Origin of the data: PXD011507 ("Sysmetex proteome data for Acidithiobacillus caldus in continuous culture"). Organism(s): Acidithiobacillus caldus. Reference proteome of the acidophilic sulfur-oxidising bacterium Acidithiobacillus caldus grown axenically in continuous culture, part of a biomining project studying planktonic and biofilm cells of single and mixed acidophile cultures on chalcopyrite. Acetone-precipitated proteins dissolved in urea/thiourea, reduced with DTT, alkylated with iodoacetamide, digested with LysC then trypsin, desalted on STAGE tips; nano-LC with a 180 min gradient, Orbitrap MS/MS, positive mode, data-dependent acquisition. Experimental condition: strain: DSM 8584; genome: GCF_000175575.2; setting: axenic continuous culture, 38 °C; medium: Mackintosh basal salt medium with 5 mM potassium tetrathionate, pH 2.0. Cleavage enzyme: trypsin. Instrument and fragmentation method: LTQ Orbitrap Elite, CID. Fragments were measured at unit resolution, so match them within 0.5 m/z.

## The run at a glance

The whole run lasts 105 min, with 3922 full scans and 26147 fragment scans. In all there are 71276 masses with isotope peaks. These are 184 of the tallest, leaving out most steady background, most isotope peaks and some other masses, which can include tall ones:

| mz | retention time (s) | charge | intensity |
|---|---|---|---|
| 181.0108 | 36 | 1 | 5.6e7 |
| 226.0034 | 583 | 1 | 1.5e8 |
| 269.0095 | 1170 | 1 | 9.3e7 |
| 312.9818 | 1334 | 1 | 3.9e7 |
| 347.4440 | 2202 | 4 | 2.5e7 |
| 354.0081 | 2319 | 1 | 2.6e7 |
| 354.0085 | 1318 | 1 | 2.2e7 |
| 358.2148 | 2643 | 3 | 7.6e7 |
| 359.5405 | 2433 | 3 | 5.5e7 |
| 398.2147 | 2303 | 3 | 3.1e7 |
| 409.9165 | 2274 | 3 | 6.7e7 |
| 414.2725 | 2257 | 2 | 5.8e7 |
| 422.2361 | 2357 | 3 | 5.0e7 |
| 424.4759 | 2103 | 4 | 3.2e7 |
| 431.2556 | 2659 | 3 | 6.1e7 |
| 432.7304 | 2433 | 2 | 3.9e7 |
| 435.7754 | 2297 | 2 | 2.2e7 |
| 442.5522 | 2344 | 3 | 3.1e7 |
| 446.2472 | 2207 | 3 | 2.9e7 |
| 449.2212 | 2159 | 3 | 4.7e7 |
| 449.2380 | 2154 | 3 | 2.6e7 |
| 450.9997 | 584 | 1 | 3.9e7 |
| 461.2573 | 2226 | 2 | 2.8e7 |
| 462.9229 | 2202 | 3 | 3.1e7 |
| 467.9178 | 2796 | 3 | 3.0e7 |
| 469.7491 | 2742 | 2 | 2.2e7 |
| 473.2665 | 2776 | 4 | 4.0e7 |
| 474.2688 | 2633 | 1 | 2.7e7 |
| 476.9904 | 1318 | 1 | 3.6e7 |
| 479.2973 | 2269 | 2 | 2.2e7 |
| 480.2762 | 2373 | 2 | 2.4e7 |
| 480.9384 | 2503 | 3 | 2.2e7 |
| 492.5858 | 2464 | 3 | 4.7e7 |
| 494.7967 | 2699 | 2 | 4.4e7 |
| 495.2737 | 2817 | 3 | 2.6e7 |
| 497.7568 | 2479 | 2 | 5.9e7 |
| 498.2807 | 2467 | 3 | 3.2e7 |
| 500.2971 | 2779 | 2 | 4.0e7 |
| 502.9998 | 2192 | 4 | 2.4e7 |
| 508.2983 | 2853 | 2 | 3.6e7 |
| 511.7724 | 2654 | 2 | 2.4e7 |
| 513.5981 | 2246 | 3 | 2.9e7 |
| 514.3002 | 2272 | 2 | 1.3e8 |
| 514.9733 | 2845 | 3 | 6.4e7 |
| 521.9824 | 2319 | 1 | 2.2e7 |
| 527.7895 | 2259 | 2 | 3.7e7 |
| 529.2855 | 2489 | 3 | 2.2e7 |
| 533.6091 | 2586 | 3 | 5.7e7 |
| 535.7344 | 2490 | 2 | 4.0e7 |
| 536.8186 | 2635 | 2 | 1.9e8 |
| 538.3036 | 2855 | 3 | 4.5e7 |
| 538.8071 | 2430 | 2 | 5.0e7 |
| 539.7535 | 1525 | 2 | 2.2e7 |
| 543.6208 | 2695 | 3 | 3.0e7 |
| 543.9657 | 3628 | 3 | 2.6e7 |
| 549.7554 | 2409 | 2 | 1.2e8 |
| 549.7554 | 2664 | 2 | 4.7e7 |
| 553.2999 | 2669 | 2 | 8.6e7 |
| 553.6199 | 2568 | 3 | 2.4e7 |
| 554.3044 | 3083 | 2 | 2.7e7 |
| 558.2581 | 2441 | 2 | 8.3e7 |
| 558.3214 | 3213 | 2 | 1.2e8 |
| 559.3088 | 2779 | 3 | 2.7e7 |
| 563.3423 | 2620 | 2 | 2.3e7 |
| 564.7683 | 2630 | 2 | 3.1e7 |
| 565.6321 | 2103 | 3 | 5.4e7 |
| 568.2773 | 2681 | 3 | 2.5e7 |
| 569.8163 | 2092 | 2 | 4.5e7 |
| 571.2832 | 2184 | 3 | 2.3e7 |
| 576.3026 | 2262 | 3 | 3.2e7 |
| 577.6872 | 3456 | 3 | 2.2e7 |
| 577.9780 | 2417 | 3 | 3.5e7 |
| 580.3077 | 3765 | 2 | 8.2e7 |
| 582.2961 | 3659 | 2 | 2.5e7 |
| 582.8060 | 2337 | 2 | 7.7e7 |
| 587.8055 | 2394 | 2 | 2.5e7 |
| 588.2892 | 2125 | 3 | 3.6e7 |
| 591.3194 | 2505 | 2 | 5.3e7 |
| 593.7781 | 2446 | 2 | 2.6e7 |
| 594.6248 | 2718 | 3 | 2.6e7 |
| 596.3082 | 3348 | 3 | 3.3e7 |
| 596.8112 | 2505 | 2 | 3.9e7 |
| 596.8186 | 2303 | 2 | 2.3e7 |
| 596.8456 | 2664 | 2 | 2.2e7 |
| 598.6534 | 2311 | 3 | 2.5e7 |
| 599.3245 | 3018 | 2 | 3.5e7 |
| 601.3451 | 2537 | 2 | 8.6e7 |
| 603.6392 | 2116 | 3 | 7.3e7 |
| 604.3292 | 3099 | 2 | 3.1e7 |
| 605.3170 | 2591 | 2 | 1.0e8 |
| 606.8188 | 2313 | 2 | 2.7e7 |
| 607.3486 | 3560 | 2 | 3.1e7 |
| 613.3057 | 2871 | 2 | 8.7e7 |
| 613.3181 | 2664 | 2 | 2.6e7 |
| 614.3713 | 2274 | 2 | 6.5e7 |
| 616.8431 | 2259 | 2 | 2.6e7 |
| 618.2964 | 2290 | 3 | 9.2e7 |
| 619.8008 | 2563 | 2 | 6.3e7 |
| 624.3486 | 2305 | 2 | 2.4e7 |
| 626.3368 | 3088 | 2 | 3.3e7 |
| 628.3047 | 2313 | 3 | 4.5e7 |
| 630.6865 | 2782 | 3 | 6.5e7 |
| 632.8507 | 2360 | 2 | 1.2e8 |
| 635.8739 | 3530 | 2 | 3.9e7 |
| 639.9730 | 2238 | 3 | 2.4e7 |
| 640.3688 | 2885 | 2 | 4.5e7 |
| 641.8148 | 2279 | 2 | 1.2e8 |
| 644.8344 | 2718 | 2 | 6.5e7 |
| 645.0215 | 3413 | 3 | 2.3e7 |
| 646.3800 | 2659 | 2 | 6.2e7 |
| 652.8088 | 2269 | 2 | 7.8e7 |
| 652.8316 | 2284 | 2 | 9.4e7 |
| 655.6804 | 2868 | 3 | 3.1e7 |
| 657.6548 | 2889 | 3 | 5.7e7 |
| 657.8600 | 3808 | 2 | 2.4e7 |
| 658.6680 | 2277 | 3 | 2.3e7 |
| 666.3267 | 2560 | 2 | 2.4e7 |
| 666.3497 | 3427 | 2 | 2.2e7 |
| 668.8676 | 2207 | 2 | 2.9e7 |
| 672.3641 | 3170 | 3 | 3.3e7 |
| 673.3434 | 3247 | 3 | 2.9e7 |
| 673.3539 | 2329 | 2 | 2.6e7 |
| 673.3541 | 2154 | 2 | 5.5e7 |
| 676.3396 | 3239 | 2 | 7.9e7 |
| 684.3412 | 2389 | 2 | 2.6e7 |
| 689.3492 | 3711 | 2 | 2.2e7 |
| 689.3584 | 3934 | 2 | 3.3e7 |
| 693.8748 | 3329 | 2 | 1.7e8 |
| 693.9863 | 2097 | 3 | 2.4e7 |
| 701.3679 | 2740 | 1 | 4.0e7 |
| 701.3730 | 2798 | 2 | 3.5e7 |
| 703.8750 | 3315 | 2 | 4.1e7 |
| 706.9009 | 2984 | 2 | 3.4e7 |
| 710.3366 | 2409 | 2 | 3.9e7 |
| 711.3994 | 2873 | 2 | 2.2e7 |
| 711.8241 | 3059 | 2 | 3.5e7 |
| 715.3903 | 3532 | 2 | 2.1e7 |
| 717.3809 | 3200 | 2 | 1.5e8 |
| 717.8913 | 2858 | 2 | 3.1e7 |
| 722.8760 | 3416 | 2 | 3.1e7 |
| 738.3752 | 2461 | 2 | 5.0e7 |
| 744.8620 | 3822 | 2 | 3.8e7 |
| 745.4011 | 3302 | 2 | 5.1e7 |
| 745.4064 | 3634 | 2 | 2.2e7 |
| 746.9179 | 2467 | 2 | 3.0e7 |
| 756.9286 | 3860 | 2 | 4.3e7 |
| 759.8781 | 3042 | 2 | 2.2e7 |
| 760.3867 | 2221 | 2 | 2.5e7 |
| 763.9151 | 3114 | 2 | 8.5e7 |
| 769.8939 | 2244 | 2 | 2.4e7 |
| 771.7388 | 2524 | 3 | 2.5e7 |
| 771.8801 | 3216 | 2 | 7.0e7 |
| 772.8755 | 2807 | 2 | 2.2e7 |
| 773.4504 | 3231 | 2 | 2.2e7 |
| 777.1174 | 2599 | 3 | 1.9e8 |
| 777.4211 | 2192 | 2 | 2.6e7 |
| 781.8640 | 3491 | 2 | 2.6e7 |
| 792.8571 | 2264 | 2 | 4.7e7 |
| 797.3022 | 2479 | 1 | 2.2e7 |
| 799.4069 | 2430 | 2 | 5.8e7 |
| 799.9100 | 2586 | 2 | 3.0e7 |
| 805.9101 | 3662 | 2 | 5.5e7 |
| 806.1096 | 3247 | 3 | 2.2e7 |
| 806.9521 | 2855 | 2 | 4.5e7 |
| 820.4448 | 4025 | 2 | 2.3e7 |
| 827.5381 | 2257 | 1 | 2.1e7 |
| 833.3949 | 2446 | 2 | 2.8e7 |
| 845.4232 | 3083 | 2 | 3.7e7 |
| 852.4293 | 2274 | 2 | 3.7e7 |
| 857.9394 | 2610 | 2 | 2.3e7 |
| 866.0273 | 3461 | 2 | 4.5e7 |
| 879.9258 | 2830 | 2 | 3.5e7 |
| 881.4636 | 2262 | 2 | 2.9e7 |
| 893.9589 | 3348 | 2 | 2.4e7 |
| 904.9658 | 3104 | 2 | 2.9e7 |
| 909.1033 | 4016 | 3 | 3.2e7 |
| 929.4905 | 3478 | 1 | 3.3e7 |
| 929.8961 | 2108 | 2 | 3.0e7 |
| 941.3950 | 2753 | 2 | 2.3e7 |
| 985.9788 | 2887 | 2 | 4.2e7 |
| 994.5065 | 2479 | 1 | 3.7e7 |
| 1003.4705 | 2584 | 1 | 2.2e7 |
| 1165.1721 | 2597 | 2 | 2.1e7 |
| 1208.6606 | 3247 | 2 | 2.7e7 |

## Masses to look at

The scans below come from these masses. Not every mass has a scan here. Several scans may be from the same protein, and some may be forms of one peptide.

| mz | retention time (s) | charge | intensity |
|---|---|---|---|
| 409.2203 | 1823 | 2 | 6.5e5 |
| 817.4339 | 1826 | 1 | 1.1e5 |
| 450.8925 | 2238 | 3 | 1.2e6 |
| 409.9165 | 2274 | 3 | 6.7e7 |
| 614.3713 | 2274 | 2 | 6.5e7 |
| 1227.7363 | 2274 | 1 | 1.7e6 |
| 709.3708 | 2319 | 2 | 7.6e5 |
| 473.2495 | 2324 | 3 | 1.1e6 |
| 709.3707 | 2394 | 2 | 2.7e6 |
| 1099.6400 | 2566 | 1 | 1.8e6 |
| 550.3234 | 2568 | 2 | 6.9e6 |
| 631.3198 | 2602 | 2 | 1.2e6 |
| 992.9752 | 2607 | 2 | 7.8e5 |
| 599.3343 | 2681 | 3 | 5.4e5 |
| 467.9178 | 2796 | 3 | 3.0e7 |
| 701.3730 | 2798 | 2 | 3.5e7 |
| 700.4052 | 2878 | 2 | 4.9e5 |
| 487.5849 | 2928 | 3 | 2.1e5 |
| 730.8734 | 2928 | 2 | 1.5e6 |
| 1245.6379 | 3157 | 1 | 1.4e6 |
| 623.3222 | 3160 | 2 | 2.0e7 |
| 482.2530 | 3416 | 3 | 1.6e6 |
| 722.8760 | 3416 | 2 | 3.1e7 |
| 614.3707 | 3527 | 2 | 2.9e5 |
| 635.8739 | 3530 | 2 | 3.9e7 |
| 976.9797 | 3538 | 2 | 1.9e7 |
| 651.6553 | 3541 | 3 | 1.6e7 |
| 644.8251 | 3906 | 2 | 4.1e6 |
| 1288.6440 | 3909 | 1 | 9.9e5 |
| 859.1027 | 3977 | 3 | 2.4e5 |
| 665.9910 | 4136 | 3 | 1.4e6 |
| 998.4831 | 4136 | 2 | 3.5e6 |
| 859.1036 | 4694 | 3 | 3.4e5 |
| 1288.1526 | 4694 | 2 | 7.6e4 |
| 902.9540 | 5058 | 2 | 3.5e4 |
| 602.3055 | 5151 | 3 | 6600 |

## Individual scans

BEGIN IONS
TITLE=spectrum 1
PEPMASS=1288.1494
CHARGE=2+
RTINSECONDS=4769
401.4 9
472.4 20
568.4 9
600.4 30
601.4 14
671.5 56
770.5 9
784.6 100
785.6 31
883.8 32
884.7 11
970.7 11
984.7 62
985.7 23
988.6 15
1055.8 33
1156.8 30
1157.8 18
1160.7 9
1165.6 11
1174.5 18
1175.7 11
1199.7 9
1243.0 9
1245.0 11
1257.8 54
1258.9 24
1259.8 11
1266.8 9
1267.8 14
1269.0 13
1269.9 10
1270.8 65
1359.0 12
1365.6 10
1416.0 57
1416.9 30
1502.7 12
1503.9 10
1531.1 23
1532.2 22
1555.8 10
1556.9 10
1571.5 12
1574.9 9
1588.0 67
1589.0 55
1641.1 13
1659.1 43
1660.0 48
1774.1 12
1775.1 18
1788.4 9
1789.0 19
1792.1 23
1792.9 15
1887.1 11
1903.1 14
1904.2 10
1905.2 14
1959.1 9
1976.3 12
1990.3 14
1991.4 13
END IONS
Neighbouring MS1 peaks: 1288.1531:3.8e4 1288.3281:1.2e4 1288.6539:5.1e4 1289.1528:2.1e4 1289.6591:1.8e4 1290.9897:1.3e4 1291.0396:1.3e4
Peptide call: EVASQASDEAGDGTTTATVLAQAIIR
Conf.: secure, 99%
Source protein: Chaperonin GroEL (groEL, A0A1E7YW66)
Annotated peaks: 401.4 -> y3, 472.4 -> y4, 600.4 -> y5, 671.5 -> y6, 784.6 -> y7, 883.8 -> y8, 984.7 -> y9, 1055.8 -> y10, 1156.8 -> y11, 1257.8 -> y12, 1359.0 -> y13, 1416.0 -> y14, 1531.1 -> y15, 1588.0 -> y16, 1659.1 -> y17, 1903.1 -> y19, 1990.3 -> y20, 1174.5 -> y24^2+, 988.6 -> b10, 1160.7 -> b12, 1792.1 -> b19, 1905.2 -> b20, 1641.1 -> y17-H2O, 568.4 -> b6-H2O, 770.5 -> b8-H2O, 970.7 -> b10-H2O, 1502.7 -> b16-H2O, 1959.1 -> b21-NH3, 601.4 -> y5 iso1, 785.6 -> y7 iso1, 884.7 -> y8 iso1, 985.7 -> y9 iso1, 1157.8 -> y11 iso1, 1258.9 -> y12 iso1, 1416.9 -> y14 iso1, 1503.9 -> b16-H2O iso1, 1532.2 -> y15 iso1, 1589.0 -> y16 iso1, 1660.0 -> y17 iso1, 1792.9 -> b19 iso1, 1904.2 -> y19 iso1, 1991.4 -> y20 iso1

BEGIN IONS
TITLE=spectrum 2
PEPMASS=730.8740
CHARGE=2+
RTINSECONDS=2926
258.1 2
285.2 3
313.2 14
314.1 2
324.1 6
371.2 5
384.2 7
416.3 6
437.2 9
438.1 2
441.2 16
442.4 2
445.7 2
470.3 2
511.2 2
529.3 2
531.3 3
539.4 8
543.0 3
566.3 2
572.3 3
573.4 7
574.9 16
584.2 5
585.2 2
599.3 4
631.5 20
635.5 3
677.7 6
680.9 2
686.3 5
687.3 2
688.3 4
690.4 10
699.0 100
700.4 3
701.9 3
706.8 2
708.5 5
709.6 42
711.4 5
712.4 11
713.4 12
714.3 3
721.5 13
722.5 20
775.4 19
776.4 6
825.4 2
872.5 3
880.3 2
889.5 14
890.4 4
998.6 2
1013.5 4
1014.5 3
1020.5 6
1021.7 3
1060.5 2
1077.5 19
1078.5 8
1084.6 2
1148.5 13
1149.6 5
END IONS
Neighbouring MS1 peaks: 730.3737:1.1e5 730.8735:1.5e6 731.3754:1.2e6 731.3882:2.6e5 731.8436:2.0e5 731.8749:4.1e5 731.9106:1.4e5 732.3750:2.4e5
Peptide call: [+43.0058]-GVIAGMNPM[+15.9949]DLKR
Conf.: probable, 90%
Source protein: Chaperonin GroEL (groEL, A0A1E7YW66)
Annotated peaks: 416.3 -> y3, 531.3 -> y4, 775.4 -> y6, 889.5 -> y7, 1020.5 -> y8, 1077.5 -> y9, 539.4 -> y9^2+, 1148.5 -> y10, 574.9 -> y10^2+, 631.5 -> y11^2+, 680.9 -> y12^2+, 313.2 -> b3, 384.2 -> b4, 441.2 -> b5, 572.3 -> b6, 686.3 -> b7, 872.5 -> y7-NH3, 442.4 -> b5 iso1, 687.3 -> b7 iso1, 776.4 -> y6 iso1, 890.4 -> y7 iso1, 1021.7 -> y8 iso1, 1078.5 -> y9 iso1, 1149.6 -> y10 iso1

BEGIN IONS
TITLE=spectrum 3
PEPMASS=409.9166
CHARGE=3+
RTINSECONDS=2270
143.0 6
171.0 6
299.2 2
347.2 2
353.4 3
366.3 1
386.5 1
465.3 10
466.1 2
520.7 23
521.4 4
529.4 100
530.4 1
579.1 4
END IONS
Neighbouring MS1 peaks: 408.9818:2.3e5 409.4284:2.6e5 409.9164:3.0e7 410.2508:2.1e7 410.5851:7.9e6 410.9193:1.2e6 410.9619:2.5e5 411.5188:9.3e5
Peptide call: AVQVVVEDLKK
Conf.: probable, 90%
Source protein: Chaperonin GroEL (groEL, A0A1E7YW66)
Annotated peaks: 465.3 -> y8^2+, 529.4 -> y9^2+, 353.4 -> y9^3+, 579.1 -> y10^2+, 171.0 -> b2, 299.2 -> b3, 143.0 -> a2, 520.7 -> y9-H2O^2+ or y9-NH3^2+

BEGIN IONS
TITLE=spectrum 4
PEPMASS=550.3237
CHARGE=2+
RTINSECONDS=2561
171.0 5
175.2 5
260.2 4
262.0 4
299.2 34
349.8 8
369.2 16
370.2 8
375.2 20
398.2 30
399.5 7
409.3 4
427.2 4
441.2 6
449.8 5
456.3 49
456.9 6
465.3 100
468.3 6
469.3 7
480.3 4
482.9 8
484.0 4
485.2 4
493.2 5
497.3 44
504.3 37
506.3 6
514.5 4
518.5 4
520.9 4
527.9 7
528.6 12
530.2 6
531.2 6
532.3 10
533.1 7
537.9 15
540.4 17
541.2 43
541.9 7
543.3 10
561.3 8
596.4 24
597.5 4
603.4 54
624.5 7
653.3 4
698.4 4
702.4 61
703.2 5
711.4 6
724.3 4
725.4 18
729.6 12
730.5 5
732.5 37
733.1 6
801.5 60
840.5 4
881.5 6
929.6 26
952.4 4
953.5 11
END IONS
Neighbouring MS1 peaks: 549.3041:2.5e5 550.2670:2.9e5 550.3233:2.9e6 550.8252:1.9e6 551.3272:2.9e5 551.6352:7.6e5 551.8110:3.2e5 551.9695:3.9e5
Peptide call: AVQVVVEDLK
Conf.: secure, 99%
Source protein: Chaperonin GroEL (groEL, A0A1E7YW66)
Annotated peaks: 260.2 -> y2, 375.2 -> y3, 504.3 -> y4, 603.4 -> y5, 702.4 -> y6, 801.5 -> y7, 929.6 -> y8, 465.3 -> y8^2+, 299.2 -> b3, 398.2 -> b4, 497.3 -> b5, 596.4 -> b6, 725.4 -> b7, 840.5 -> b8, 953.5 -> b9, 480.3 -> b5-NH3, 469.3 -> a5, 541.2 -> prec-H2O^2+, 597.5 -> b6 iso1

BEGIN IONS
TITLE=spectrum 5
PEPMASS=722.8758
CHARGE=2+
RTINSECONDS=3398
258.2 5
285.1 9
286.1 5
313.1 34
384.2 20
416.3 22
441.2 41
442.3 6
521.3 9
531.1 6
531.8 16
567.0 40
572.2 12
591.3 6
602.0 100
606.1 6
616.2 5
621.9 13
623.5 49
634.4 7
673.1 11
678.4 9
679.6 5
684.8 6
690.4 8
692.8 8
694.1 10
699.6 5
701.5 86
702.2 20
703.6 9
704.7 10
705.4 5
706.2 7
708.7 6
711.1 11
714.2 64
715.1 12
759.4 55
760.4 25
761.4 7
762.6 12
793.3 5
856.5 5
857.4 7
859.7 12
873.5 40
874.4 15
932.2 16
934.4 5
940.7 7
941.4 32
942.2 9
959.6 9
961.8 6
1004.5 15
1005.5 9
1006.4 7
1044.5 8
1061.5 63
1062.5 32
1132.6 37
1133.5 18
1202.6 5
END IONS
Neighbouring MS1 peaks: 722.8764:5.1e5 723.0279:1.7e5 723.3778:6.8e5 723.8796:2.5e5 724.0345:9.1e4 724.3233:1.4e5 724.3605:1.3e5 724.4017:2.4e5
Relative to scan 2, the neutral mass is about 16.00 Da lighter. Shared peaks include that scan's b3, b4, b5, b6 and y3. Shifted by that mass: scan 2's y6 to 759.4, y7 to 873.5, y8 to 1004.5, y9 to 1061.5, y10 to 1132.6.
Peptide call: [+43.0058]-GVIAGMNPMDLKR
Conf.: probable, 85%
Source protein: Chaperonin GroEL (groEL, A0A1E7YW66)
Annotated peaks: 416.3 -> y3, 759.4 -> y6, 873.5 -> y7, 1004.5 -> y8, 1061.5 -> y9, 1132.6 -> y10, 567.0 -> y10^2+, 623.5 -> y11^2+, 673.1 -> y12^2+, 313.1 -> b3, 384.2 -> b4, 441.2 -> b5, 572.2 -> b6, 856.5 -> y7-NH3, 1044.5 -> y9-NH3, 285.1 -> a3 or y2-H2O, 714.2 -> prec-H2O^2+, 442.3 -> b5 iso1, 760.4 -> y6 iso1, 874.4 -> y7 iso1, 1005.5 -> y8 iso1, 1062.5 -> y9 iso1, 1133.5 -> y10 iso1

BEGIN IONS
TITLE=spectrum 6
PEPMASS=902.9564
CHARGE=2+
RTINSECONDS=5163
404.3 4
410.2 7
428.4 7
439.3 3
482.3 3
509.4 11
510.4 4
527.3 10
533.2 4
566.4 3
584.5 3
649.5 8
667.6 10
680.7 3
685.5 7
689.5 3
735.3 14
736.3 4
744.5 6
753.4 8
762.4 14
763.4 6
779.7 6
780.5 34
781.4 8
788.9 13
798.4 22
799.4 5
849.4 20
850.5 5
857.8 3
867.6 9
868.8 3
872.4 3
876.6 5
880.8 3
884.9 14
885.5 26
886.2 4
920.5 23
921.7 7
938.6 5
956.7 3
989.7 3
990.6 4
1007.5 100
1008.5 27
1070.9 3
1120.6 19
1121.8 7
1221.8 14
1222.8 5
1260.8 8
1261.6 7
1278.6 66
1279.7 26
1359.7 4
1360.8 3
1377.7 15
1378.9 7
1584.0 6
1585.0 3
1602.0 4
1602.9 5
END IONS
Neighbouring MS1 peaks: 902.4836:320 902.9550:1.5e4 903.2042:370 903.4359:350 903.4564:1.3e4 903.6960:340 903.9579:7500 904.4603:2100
Peptide call: EVAQVGTISANSDESIGK
Conf.: secure, 99%
Source protein: Chaperonin GroEL (groEL, A0A1E7YW66)
Annotated peaks: 404.3 -> y4, 533.2 -> y5, 735.3 -> y7, 849.4 -> y8, 920.5 -> y9, 1007.5 -> y10, 1120.6 -> y11, 1221.8 -> y12, 1278.6 -> y13, 1377.7 -> y14, 689.5 -> y14^2+, 753.4 -> y15^2+, 788.9 -> y16^2+, 428.4 -> b4, 527.3 -> b5, 685.5 -> b7, 798.4 -> b8, 885.5 -> b9, 956.7 -> b10, 1359.7 -> y14-H2O, 410.2 -> b4-H2O, 509.4 -> b5-H2O, 566.4 -> b6-H2O, 780.5 -> b8-H2O, 867.6 -> b9-H2O, 938.6 -> b10-H2O, 736.3 -> y7 iso1, 799.4 -> b8 iso1, 850.5 -> y8 iso1, 868.8 -> b9-H2O iso1, 921.7 -> y9 iso1, 1008.5 -> y10 iso1, 1121.8 -> y11 iso1, 1222.8 -> y12 iso1, 1279.7 -> y13 iso1, 1378.9 -> y14 iso1

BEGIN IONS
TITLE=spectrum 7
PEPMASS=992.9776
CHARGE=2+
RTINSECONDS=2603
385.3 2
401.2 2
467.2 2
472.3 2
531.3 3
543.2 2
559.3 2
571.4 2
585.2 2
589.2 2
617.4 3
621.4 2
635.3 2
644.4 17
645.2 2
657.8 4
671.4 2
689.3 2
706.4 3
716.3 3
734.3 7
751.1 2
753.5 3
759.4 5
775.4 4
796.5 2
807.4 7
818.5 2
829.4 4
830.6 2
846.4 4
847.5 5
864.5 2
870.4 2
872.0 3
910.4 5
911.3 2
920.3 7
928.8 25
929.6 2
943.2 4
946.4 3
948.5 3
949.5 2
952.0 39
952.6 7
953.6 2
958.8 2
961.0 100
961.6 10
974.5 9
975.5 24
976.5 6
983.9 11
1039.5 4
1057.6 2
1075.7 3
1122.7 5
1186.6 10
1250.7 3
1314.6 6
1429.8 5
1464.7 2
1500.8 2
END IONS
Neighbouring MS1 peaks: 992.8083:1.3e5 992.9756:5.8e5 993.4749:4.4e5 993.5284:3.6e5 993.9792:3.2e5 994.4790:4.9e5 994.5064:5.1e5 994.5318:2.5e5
Peptide call: EIELADKFENM[+15.9949]GAQM[+15.9949]VK
Conf.: secure, 99%
Source protein: Chaperonin GroEL (groEL, A0A1E7YW66)
Annotated peaks: 796.5 -> y7, 910.4 -> y8, 1039.5 -> y9, 1186.6 -> y10, 1314.6 -> y11, 1429.8 -> y12, 807.4 -> y14^2+, 872.0 -> y15^2+, 928.8 -> y16^2+, 671.4 -> b6, 946.4 -> b8, 1075.7 -> b9, 1464.7 -> b13, 1057.6 -> b9-H2O, 983.9 -> prec-H2O^2+, 911.3 -> y8 iso1

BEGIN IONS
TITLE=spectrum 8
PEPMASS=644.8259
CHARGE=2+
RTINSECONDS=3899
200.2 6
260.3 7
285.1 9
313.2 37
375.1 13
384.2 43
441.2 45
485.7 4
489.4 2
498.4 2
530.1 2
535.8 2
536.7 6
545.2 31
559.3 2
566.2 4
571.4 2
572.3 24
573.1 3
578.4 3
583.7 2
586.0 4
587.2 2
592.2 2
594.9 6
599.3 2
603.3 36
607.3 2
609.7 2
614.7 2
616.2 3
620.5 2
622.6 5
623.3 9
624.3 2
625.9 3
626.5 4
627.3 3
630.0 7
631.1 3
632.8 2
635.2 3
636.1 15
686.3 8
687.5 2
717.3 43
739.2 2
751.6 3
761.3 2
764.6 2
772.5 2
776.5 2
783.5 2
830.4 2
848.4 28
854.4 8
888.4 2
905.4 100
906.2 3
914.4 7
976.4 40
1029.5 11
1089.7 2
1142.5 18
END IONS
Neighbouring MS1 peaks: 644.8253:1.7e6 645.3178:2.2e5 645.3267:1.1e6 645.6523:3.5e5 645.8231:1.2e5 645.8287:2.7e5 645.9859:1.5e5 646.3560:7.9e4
Against scan 5, the neutral mass is about 156.10 Da lighter. Shared peaks include that scan's b3, b4, b5 and b6. Moved by the same mass: that scan's y3 to 260.3 (y2 here), y6 to 603.3 (y5 here), y7 to 717.3 (y6 here), y8 to 848.4 (y7 here), y9 to 905.4 (y8 here).
Peptide call: [+43.0058]-GVIAGMNPMDLK
Conf.: probable, 90%
Source protein: Chaperonin GroEL (groEL, A0A1E7YW66)
Annotated peaks: 260.3 -> y2, 375.1 -> y3, 603.3 -> y5, 717.3 -> y6, 848.4 -> y7, 905.4 -> y8, 976.4 -> y9, 545.2 -> y10^2+, 594.9 -> y11^2+, 200.2 -> b2, 313.2 -> b3, 384.2 -> b4, 441.2 -> b5, 572.3 -> b6, 686.3 -> b7, 783.5 -> b8, 914.4 -> b9, 1029.5 -> b10, 1142.5 -> b11, 830.4 -> y7-H2O, 888.4 -> y8-NH3, 285.1 -> a3, 636.1 -> prec-H2O^2+, 573.1 -> b6 iso1, 687.5 -> b7 iso1, 906.2 -> y8 iso1

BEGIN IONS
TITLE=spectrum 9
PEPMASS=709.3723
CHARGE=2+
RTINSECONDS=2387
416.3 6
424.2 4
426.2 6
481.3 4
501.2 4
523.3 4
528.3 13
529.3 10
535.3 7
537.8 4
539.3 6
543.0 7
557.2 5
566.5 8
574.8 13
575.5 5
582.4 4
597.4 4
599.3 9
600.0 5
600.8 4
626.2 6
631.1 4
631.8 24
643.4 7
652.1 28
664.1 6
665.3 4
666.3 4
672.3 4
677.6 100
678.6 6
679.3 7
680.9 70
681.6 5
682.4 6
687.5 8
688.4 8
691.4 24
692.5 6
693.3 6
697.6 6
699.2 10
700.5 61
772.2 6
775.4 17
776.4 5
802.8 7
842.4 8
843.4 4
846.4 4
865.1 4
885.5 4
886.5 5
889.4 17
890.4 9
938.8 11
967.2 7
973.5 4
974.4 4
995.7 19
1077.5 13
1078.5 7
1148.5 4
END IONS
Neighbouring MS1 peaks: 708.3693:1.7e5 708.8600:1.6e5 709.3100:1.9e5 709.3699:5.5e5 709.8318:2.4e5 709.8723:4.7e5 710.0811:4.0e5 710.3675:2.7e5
Relative to scan 2, this peptide measures about 43.00 Da lighter. The peaks in common include scan 2's y3, y6, y7, y9, y9^2+, y10, y10^2+ and y12^2+. Shifted by that mass: scan 2's b6 to 529.3, b7 to 643.4.
Peptide call: GVIAGMNPM[+15.9949]DLKR
Conf.: secure, 99%
Source protein: Chaperonin GroEL (groEL, A0A1E7YW66)
Annotated peaks: 416.3 -> y3, 775.4 -> y6, 889.4 -> y7, 1077.5 -> y9, 539.3 -> y9^2+, 1148.5 -> y10, 574.8 -> y10^2+, 680.9 -> y12^2+, 529.3 -> b6, 643.4 -> b7, 501.2 -> a6, 700.5 -> prec-H2O^2+, 776.4 -> y6 iso1, 890.4 -> y7 iso1, 1078.5 -> y9 iso1

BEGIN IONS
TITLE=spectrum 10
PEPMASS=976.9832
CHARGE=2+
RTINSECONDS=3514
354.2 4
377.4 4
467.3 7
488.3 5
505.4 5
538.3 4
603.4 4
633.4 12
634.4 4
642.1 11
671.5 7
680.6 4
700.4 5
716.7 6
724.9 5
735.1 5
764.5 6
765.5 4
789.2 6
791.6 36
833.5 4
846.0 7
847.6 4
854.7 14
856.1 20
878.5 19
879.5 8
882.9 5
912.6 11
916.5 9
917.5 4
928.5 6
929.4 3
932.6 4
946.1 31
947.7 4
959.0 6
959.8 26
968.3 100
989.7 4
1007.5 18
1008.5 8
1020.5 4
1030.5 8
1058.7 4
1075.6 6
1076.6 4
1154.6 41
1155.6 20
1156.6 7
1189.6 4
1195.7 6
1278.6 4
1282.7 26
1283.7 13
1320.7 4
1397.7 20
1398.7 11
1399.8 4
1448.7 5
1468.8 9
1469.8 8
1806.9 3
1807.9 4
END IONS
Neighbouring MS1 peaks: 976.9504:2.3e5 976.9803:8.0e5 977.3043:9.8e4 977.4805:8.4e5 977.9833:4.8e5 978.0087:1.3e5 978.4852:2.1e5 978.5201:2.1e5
Relative to scan 7, the neutral mass is about 31.99 Da lighter. Shared peaks include scan 7's b6 and b9. Moved by the same mass: scan 7's y7 to 764.5, y8 to 878.5, y9 to 1007.5, y10 to 1154.6, y11 to 1282.7.
Peptide call: EIELADKFENMGAQMVK
Conf.: secure, 99%
Source protein: Chaperonin GroEL (groEL, A0A1E7YW66)
Annotated peaks: 377.4 -> y3, 505.4 -> y4, 633.4 -> y6, 764.5 -> y7, 878.5 -> y8, 1007.5 -> y9, 1154.6 -> y10, 1282.7 -> y11, 642.1 -> y11^2+, 1397.7 -> y12, 1468.8 -> y13, 735.1 -> y13^2+, 791.6 -> y14^2+, 856.1 -> y15^2+, 912.6 -> y16^2+, 671.5 -> b6, 1075.6 -> b9, 1189.6 -> b10, 1320.7 -> b11, 1448.7 -> b13, 724.9 -> b13^2+, 854.7 -> b15^2+, 488.3 -> y4-NH3, 354.2 -> b3-H2O, 467.3 -> b4-H2O, 538.3 -> b5-H2O, 928.5 -> b8-H2O, 968.3 -> prec-H2O^2+, 634.4 -> y6 iso1, 879.5 -> y8 iso1, 1008.5 -> y9 iso1, 1076.6 -> b9 iso1, 1155.6 -> y10 iso1, 1283.7 -> y11 iso1, 1398.7 -> y12 iso1, 1469.8 -> y13 iso1

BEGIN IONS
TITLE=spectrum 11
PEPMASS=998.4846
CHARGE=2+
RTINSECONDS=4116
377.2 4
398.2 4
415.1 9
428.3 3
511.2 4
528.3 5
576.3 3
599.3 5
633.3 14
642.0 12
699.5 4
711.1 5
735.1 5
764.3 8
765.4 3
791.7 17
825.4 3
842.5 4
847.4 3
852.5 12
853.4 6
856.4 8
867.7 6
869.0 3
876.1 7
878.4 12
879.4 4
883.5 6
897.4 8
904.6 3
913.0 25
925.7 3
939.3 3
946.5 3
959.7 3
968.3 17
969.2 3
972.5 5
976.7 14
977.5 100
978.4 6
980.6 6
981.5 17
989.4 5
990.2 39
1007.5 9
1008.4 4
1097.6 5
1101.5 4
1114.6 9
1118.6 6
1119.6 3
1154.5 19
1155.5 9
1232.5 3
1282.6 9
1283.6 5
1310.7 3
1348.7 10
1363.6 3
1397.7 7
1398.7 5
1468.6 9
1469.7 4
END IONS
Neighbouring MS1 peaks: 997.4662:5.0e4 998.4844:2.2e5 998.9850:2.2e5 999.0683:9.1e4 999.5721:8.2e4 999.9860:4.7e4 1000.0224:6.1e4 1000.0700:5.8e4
Relative to scan 10, this peptide measures about 43.00 Da heavier. Shared peaks include scan 10's y8, y9, y10, y11, y11^2+, y12, y13 and y14^2+. Moved by the same mass: scan 10's b9 to 1118.6, b10 to 1232.5, b11 to 1363.6.
Peptide call: [+43.0058]-EIELADKFENMGAQMVK
Conf.: probable, 85%
Source protein: Chaperonin GroEL (groEL, A0A1E7YW66)
Annotated peaks: 377.2 -> y3, 576.3 -> y5, 633.3 -> y6, 764.3 -> y7, 878.4 -> y8, 1007.5 -> y9, 1154.5 -> y10, 1282.6 -> y11, 642.0 -> y11^2+, 1397.7 -> y12, 699.5 -> y12^2+, 1468.6 -> y13, 791.7 -> y14^2+, 415.1 -> b3, 528.3 -> b4, 599.3 -> b5, 842.5 -> b7, 1118.6 -> b9, 1232.5 -> b10, 1363.6 -> b11, 398.2 -> b3-NH3, 511.2 -> b4-NH3, 825.4 -> b7-NH3, 972.5 -> b8-NH3, 1101.5 -> b9-NH3, 765.4 -> y7 iso1, 879.4 -> y8 iso1, 1008.4 -> y9 iso1, 1119.6 -> b9 iso1, 1155.5 -> y10 iso1, 1283.6 -> y11 iso1, 1398.7 -> y12 iso1, 1469.7 -> y13 iso1

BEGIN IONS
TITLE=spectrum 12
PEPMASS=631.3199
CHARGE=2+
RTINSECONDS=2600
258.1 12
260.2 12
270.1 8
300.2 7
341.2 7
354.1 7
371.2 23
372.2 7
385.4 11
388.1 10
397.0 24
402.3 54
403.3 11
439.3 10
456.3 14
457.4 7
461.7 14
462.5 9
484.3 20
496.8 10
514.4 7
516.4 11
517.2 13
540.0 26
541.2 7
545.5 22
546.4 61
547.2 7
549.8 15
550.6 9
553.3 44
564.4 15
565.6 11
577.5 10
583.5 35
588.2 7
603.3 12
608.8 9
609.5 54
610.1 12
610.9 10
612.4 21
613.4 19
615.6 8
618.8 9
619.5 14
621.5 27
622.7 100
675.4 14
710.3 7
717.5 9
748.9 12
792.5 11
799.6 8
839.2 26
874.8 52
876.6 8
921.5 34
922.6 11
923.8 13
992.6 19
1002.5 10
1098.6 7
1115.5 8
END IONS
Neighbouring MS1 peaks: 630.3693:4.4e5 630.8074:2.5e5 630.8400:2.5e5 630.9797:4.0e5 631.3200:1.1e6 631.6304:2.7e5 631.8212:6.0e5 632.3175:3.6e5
Compared with scan 9, this peptide measures about 156.10 Da lighter. Shifted by that mass, divided by the ion's charge: that scan's y3 to 260.2 (y2 here), y9 to 921.5 (y8 here), y10 to 992.6 (y9 here), y10^2+ to 496.8 (y9^2+ here).
Peptide call: GVIAGM[+15.9949]NPMDLK
Conf.: secure, 98%
Source protein: Chaperonin GroEL (groEL, A0A1E7YW66)
Annotated peaks: 260.2 -> y2, 603.3 -> y5, 717.5 -> y6, 921.5 -> y8, 992.6 -> y9, 496.8 -> y9^2+, 553.3 -> y10^2+, 270.1 -> b3, 341.2 -> b4, 545.5 -> b6, 1002.5 -> b10, 1115.5 -> b11, 1098.6 -> b11-NH3, 622.7 -> prec-H2O^2+, 922.6 -> y8 iso1

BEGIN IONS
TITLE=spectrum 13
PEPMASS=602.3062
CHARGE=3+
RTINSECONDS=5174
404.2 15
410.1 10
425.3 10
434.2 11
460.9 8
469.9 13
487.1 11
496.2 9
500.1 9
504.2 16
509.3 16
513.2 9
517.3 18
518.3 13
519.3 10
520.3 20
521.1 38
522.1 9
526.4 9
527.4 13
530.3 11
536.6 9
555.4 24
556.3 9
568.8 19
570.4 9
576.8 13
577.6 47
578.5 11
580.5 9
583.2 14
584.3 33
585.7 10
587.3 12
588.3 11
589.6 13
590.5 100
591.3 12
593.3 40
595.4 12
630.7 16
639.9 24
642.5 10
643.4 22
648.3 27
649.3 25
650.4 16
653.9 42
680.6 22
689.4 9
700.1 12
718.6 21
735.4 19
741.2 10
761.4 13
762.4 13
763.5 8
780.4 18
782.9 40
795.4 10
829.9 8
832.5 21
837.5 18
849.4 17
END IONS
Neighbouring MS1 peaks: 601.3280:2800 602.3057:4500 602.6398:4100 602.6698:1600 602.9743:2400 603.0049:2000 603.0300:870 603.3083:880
The same neutral mass as scan 6, in a different charge state and at about the same time. The peaks in common include scan 6's y4, y7, y8 and y14^2+.
Peptide call: EVAQVGTISANSDESIGK
Conf.: secure, 99%
Source protein: Chaperonin GroEL (groEL, A0A1E7YW66)
Annotated peaks: 404.2 -> y4, 648.3 -> y6, 735.4 -> y7, 849.4 -> y8, 460.9 -> y9^2+, 504.2 -> y10^2+, 639.9 -> y13^2+, 689.4 -> y14^2+, 584.3 -> b6

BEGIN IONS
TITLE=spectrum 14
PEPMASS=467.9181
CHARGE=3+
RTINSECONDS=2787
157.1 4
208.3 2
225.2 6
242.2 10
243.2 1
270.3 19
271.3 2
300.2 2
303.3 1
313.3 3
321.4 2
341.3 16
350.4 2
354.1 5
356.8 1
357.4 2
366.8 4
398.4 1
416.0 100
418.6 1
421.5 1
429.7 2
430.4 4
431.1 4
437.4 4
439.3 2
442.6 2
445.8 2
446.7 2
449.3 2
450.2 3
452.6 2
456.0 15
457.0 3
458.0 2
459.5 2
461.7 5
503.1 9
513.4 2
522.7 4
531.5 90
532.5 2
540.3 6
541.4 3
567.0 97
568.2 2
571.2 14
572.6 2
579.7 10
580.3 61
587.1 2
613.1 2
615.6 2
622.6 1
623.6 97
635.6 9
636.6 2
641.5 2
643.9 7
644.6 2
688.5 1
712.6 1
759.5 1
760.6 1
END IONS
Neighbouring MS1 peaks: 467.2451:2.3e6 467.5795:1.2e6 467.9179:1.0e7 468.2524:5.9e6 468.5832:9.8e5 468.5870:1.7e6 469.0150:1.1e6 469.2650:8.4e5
Against scan 5, the neutral mass is about 43.00 Da lighter. Recurring here: that scan's y10^2+ and y11^2+. Moved by the same mass: scan 5's b3 to 270.3, b4 to 341.3.
Peptide call: GVIAGMNPMDLKR
Conf.: secure, 99%
Source protein: Chaperonin GroEL (groEL, A0A1E7YW66)
Annotated peaks: 437.4 -> y7^2+, 503.1 -> y8^2+, 567.0 -> y10^2+, 623.6 -> y11^2+, 270.3 -> b3, 341.3 -> b4, 242.2 -> a3, 416.0 -> y11^3+ or y3, 531.5 -> y4 or y9^2+

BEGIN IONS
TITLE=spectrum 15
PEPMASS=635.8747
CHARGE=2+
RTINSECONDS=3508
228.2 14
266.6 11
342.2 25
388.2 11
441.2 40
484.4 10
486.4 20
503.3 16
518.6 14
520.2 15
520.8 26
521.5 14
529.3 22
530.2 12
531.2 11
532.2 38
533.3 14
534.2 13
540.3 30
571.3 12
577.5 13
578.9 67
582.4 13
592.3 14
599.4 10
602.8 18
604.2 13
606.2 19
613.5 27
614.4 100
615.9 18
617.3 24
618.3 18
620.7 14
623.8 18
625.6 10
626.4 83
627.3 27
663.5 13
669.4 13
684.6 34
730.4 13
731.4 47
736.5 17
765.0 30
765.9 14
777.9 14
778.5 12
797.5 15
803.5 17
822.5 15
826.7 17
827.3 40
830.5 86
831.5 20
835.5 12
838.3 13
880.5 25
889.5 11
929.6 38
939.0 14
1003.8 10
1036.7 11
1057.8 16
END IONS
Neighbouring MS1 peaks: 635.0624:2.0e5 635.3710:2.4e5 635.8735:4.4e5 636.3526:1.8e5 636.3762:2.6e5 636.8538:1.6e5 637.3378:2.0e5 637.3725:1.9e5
Compared with scan 3, this peptide measures about 43.01 Da heavier. Recurring here: that scan's y9^2+ and y10^2+. Moved by the same mass: that scan's b3 to 342.2.
Peptide call: [+43.0058]-AVQVVVEDLKK
Conf.: probable, 85%
Source protein: Chaperonin GroEL (groEL, A0A1E7YW66)
Annotated peaks: 388.2 -> y3, 503.3 -> y4, 731.4 -> y6, 830.5 -> y7, 929.6 -> y8, 529.3 -> y9^2+, 578.9 -> y10^2+, 342.2 -> b3, 441.2 -> b4, 540.3 -> b5, 626.4 -> prec-H2O^2+, 831.5 -> y7 iso1

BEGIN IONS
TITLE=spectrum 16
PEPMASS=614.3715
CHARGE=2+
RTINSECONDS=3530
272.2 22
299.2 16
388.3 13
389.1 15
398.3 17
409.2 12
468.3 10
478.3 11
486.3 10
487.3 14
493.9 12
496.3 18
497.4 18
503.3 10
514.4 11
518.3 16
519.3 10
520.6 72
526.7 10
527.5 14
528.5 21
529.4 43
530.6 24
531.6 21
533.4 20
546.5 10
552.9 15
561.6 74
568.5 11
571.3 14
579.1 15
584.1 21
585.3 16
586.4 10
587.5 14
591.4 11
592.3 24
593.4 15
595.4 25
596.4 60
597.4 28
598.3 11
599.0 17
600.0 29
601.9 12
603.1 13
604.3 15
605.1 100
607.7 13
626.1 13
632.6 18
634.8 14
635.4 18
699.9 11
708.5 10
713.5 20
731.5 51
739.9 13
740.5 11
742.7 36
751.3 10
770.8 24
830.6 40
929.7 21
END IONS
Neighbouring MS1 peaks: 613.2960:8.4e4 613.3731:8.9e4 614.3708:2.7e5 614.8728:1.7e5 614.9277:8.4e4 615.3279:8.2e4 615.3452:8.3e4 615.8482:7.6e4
Same neutral mass as scan 3, at another charge, but 21 min later. The peaks in common include that scan's b3, y9^2+ and y10^2+.
Peptide call: AVQVVVEDLKK
Conf.: secure, 99%
Source protein: Chaperonin GroEL (groEL, A0A1E7YW66)
Annotated peaks: 388.3 -> y3, 503.3 -> y4, 731.5 -> y6, 830.6 -> y7, 929.7 -> y8, 529.4 -> y9^2+, 579.1 -> y10^2+, 299.2 -> b3, 398.3 -> b4, 497.4 -> b5, 596.4 -> b6, 486.3 -> y4-NH3, 713.5 -> y6-H2O, 520.6 -> y9-H2O^2+, 605.1 -> prec-H2O^2+, 597.4 -> b6 iso1

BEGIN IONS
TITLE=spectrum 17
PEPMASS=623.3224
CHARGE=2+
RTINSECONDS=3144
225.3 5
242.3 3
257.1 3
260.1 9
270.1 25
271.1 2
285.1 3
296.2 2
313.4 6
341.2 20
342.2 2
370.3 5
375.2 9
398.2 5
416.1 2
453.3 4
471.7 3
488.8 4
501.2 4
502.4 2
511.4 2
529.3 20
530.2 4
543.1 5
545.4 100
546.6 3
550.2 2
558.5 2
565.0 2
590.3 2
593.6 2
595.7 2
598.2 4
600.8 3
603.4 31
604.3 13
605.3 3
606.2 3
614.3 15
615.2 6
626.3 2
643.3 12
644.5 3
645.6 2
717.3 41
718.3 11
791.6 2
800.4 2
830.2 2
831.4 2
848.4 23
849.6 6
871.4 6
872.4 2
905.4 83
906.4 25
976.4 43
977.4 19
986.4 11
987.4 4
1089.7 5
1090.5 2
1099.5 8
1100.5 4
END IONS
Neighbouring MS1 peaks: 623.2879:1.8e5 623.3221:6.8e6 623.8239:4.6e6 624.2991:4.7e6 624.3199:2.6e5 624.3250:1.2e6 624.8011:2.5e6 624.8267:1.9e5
Compared with scan 12, this peptide measures about 15.99 Da lighter. The peaks in common include scan 12's b3, b4, y2, y5 and y6. Moved by the same mass: that scan's b6 to 529.3, b10 to 986.4, b11 to 1099.5, y8 to 905.4, y9 to 976.4.
Peptide call: GVIAGMNPMDLK
Conf.: secure, 99%
Source protein: Chaperonin GroEL (groEL, A0A1E7YW66)
Annotated peaks: 260.1 -> y2, 375.2 -> y3, 603.4 -> y5, 717.3 -> y6, 848.4 -> y7, 905.4 -> y8, 453.3 -> y8^2+, 976.4 -> y9, 488.8 -> y9^2+, 545.4 -> y10^2+, 270.1 -> b3, 341.2 -> b4, 398.2 -> b5, 529.3 -> b6, 643.3 -> b7, 871.4 -> b9, 986.4 -> b10, 1099.5 -> b11, 370.3 -> a5, 614.3 -> prec-H2O^2+, 530.2 -> b6 iso1, 604.3 -> y5 iso1, 644.5 -> b7 iso1, 718.3 -> y6 iso1, 872.4 -> b9 iso1, 906.4 -> y8 iso1, 977.4 -> y9 iso1, 987.4 -> b10 iso1, 1100.5 -> b11 iso1

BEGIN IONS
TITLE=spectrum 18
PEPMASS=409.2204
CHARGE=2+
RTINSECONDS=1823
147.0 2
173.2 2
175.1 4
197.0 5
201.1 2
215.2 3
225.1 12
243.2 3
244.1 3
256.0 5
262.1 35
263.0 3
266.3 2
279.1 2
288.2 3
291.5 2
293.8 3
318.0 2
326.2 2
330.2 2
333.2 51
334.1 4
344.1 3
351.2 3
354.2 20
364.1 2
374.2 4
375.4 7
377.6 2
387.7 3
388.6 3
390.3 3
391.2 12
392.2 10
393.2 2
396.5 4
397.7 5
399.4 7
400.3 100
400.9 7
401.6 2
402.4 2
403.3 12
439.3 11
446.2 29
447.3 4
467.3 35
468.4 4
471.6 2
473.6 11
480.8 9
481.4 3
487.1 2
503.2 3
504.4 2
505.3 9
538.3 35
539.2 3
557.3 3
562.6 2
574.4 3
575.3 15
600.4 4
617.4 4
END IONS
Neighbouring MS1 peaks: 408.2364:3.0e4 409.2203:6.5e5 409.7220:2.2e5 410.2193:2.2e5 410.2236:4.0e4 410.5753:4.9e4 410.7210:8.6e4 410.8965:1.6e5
Compared with scan 10, this peptide measures about 1135.53 Da lighter. Shifted by that mass: that scan's y11 to 147.0 (y1 here), y12 to 262.1 (y2 here), y13 to 333.2 (y3 here).
Peptide call: EIELADK
Conf.: secure, 99%
Source protein: Chaperonin GroEL (groEL, A0A1E7YW66)
Annotated peaks: 147.0 -> y1, 262.1 -> y2, 333.2 -> y3, 446.2 -> y4, 575.3 -> y5, 243.2 -> b2, 557.3 -> y5-H2O, 225.1 -> b2-H2O, 354.2 -> b3-H2O, 467.3 -> b4-H2O, 538.3 -> b5-H2O, 400.3 -> prec-H2O^2+, 447.3 -> y4 iso1, 468.4 -> b4-H2O iso1, 539.2 -> b5-H2O iso1

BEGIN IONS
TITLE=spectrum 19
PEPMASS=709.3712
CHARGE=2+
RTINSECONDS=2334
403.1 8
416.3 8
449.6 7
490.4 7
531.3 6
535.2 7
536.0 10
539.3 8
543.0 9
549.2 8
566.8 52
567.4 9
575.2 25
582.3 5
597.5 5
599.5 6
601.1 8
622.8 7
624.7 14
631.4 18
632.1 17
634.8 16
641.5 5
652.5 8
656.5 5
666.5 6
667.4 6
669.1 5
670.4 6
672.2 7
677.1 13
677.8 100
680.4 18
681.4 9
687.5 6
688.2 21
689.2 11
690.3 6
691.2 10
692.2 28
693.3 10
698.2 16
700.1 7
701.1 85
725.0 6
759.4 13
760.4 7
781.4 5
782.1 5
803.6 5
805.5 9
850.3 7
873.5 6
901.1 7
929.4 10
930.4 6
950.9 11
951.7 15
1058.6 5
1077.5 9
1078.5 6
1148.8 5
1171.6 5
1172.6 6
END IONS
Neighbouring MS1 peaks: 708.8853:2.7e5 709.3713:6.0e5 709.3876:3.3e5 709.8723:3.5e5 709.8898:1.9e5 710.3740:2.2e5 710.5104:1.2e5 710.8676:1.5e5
The same precursor as scan 9. A modification may sit on another residue here, which would move the fragments between the two sites. The peaks in common include that scan's y3, y9 and y9^2+.
Peptide call: GVIAGM[+15.9949]NPMDLKR
Conf.: secure, 99%
Source protein: Chaperonin GroEL (groEL, A0A1E7YW66)
Annotated peaks: 416.3 -> y3, 531.3 -> y4, 759.4 -> y6, 873.5 -> y7, 1077.5 -> y9, 539.3 -> y9^2+, 631.4 -> y11^2+ or a7, 760.4 -> y6 iso1, 1078.5 -> y9 iso1

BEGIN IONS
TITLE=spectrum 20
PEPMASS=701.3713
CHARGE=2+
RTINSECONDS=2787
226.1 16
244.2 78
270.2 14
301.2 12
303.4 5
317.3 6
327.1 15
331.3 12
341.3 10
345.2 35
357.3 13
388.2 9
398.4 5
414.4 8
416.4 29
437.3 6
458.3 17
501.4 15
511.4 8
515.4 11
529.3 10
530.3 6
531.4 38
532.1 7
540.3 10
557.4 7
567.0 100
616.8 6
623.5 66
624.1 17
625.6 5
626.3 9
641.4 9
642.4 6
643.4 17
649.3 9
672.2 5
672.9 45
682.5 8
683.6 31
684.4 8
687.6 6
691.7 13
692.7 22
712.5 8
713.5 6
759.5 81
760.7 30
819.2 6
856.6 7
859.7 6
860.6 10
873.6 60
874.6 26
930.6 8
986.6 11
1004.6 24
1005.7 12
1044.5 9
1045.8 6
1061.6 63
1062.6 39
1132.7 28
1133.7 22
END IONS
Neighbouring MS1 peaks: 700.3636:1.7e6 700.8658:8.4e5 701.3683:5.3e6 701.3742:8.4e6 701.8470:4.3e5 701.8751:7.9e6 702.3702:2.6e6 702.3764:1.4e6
Same neutral mass as scan 14, at another charge and at about the same time. The peaks in common include that scan's b3, b4, y7^2+, y10^2+ and y11^2+.
Peptide call: GVIAGMNPMDLKR
Conf.: secure, 99%
Source protein: Chaperonin GroEL (groEL, A0A1E7YW66)
Annotated peaks: 303.4 -> y2, 416.4 -> y3, 531.4 -> y4, 759.5 -> y6, 873.6 -> y7, 437.3 -> y7^2+, 1004.6 -> y8, 1061.6 -> y9, 1132.7 -> y10, 567.0 -> y10^2+, 623.5 -> y11^2+, 672.9 -> y12^2+, 270.2 -> b3, 341.3 -> b4, 529.3 -> b6, 643.4 -> b7, 986.6 -> b10, 856.6 -> y7-NH3, 1044.5 -> y9-NH3, 511.4 -> b6-H2O, 626.3 -> b7-NH3, 501.4 -> a6, 712.5 -> a8, 692.7 -> prec-H2O^2+, 760.7 -> y6 iso1, 874.6 -> y7 iso1, 1005.7 -> y8 iso1, 1062.6 -> y9 iso1, 1133.7 -> y10 iso1

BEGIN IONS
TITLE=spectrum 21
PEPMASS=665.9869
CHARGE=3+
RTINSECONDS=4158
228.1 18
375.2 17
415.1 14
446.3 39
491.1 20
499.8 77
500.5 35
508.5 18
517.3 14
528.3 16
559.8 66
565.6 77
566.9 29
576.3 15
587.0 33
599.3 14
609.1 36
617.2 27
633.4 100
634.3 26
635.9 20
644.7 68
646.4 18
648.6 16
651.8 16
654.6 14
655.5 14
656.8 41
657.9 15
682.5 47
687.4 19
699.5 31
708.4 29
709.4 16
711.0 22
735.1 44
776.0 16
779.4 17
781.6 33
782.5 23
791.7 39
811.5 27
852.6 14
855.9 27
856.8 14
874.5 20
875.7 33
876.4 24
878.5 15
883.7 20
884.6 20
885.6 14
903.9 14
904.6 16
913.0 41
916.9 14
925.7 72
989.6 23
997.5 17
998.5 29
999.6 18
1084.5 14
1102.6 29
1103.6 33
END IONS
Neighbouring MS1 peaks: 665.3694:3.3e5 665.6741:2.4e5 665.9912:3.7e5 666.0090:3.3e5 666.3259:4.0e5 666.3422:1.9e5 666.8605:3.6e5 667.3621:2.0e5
Same neutral mass as scan 11, at another charge. Recurring here: scan 11's b3, b4, b5, y5, y6, y8, y12^2+ and y14^2+.
Peptide call: [+43.0058]-EIELADKFENMGAQMVK
Conf.: probable, 90%
Source protein: Chaperonin GroEL (groEL, A0A1E7YW66)
Annotated peaks: 576.3 -> y5, 633.4 -> y6, 878.5 -> y8, 699.5 -> y12^2+, 735.1 -> y13^2+, 791.7 -> y14^2+, 855.9 -> y15^2+, 609.1 -> y16^3+, 415.1 -> b3, 528.3 -> b4, 599.3 -> b5, 989.6 -> b8, 559.8 -> b9^2+, 617.2 -> b10^2+, 682.5 -> b11^2+, 711.0 -> b12^2+, 875.7 -> b15^2+, 925.7 -> b16^2+, 228.1 -> y2-H2O, 634.3 -> y6 iso1

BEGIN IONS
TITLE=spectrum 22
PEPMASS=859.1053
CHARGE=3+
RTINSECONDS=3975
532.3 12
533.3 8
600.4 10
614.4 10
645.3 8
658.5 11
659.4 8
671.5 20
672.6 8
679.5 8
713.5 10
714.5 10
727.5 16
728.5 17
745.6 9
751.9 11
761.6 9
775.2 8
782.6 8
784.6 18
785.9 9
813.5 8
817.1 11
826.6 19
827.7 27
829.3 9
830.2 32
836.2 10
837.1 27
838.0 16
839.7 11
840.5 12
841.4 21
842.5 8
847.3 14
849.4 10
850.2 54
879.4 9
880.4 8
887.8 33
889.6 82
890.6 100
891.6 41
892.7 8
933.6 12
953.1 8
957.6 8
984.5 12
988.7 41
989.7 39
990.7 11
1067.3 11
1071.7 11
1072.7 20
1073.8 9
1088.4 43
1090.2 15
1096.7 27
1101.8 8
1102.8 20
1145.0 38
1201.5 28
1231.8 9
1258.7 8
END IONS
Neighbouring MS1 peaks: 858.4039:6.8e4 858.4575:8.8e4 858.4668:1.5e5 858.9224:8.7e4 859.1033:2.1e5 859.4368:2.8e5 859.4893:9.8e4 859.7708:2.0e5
Same neutral mass as scan 1, in a different charge state, but 13 min earlier. Recurring here: scan 1's y5, y6, y7 and y9.
Peptide call: EVASQASDEAGDGTTTATVLAQAIIR
Conf.: probable, 90%
Source protein: Chaperonin GroEL (groEL, A0A1E7YW66)
Annotated peaks: 600.4 -> y5, 671.5 -> y6, 784.6 -> y7, 984.5 -> y9, 830.2 -> y17^2+, 953.1 -> b20^2+, 1088.4 -> b23^2+, 1145.0 -> b24^2+, 1201.5 -> b25^2+, 887.8 -> b19-H2O^2+, 645.3 -> a7, 988.7 -> b21^2+ or b10, 672.6 -> y6 iso1

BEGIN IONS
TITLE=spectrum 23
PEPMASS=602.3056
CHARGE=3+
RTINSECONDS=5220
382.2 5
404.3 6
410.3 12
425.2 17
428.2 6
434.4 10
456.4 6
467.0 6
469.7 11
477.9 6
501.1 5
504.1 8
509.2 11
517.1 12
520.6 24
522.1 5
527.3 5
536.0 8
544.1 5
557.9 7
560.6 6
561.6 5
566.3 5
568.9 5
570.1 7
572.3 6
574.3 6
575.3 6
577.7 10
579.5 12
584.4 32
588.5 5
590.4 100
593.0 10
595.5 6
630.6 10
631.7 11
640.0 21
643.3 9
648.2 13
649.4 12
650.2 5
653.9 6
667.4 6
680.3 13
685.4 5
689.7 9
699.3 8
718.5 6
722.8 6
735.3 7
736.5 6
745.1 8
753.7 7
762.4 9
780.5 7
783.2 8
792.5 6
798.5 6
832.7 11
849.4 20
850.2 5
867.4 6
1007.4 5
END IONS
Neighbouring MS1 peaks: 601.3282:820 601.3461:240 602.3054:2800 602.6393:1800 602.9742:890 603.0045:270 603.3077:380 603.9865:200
Same precursor as scan 13. Recurring here: scan 13's b6, y4, y6, y7, y8, y13^2+ and y14^2+.
Peptide call: EVAQVGTISANSDESIGK
Conf.: secure, 99%
Source protein: Chaperonin GroEL (groEL, A0A1E7YW66)
Annotated peaks: 404.3 -> y4, 648.2 -> y6, 735.3 -> y7, 849.4 -> y8, 425.2 -> y8^2+, 1007.4 -> y10, 640.0 -> y13^2+, 689.7 -> y14^2+, 428.2 -> b4, 527.3 -> b5, 584.4 -> b6, 685.4 -> b7, 798.5 -> b8, 536.0 -> b11^2+, 579.5 -> b12^2+, 410.3 -> b4-H2O, 509.2 -> b5-H2O, 566.3 -> b6-H2O, 434.4 -> b9-H2O^2+, 469.7 -> b10-H2O^2+, 850.2 -> y8 iso1

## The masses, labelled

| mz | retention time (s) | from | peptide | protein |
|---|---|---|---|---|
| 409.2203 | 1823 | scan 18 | EIELADK | groEL |
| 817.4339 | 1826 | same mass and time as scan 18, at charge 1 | EIELADK | groEL |
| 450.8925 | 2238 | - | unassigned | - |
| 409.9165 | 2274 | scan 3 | AVQVVVEDLKK | groEL |
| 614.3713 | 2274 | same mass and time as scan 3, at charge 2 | AVQVVVEDLKK | groEL |
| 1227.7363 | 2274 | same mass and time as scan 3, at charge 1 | AVQVVVEDLKK | groEL |
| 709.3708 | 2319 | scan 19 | GVIAGM[+15.9949]NPMDLKR | groEL |
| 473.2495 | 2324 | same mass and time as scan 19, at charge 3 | GVIAGM[+15.9949]NPMDLKR | groEL |
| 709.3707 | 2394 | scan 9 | GVIAGMNPM[+15.9949]DLKR | groEL |
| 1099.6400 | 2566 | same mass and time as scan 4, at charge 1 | AVQVVVEDLK | groEL |
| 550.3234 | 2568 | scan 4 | AVQVVVEDLK | groEL |
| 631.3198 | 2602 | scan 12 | GVIAGM[+15.9949]NPMDLK | groEL |
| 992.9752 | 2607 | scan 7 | EIELADKFENM[+15.9949]GAQM[+15.9949]VK | groEL |
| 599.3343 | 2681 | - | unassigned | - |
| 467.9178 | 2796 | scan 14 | GVIAGMNPMDLKR | groEL |
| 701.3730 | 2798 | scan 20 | GVIAGMNPMDLKR | groEL |
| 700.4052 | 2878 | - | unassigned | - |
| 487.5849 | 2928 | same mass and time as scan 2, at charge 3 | [+43.0058]-GVIAGMNPM[+15.9949]DLKR | groEL |
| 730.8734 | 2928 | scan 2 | [+43.0058]-GVIAGMNPM[+15.9949]DLKR | groEL |
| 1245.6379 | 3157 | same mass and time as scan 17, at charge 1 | GVIAGMNPMDLK | groEL |
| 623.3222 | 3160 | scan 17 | GVIAGMNPMDLK | groEL |
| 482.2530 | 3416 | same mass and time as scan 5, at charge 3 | [+43.0058]-GVIAGMNPMDLKR | groEL |
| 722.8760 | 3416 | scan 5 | [+43.0058]-GVIAGMNPMDLKR | groEL |
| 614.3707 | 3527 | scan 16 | AVQVVVEDLKK | groEL |
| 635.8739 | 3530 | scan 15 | [+43.0058]-AVQVVVEDLKK | groEL |
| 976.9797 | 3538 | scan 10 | EIELADKFENMGAQMVK | groEL |
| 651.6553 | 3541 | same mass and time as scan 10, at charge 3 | EIELADKFENMGAQMVK | groEL |
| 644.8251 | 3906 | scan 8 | [+43.0058]-GVIAGMNPMDLK | groEL |
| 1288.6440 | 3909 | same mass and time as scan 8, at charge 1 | [+43.0058]-GVIAGMNPMDLK | groEL |
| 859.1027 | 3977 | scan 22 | EVASQASDEAGDGTTTATVLAQAIIR | groEL |
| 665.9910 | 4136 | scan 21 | [+43.0058]-EIELADKFENMGAQMVK | groEL |
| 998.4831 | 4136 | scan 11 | [+43.0058]-EIELADKFENMGAQMVK | groEL |
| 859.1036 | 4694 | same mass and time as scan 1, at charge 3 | EVASQASDEAGDGTTTATVLAQAIIR | groEL |
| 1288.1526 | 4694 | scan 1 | EVASQASDEAGDGTTTATVLAQAIIR | groEL |
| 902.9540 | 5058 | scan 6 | EVAQVGTISANSDESIGK | groEL |
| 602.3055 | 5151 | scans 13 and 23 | EVAQVGTISANSDESIGK | groEL |

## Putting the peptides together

- Scans 1, 2, 3, 4, 5, 6, 7, 8, 9, 10, 11, 12, 13, 14, 15, 16, 17, 18, 19, 20, 21, 22 and 23: 8 peptides of Chaperonin GroEL (groEL, A0A1E7YW66). These scans cover residues 59-101, 106-118, 123-133 and 143-160 of its 549 residues.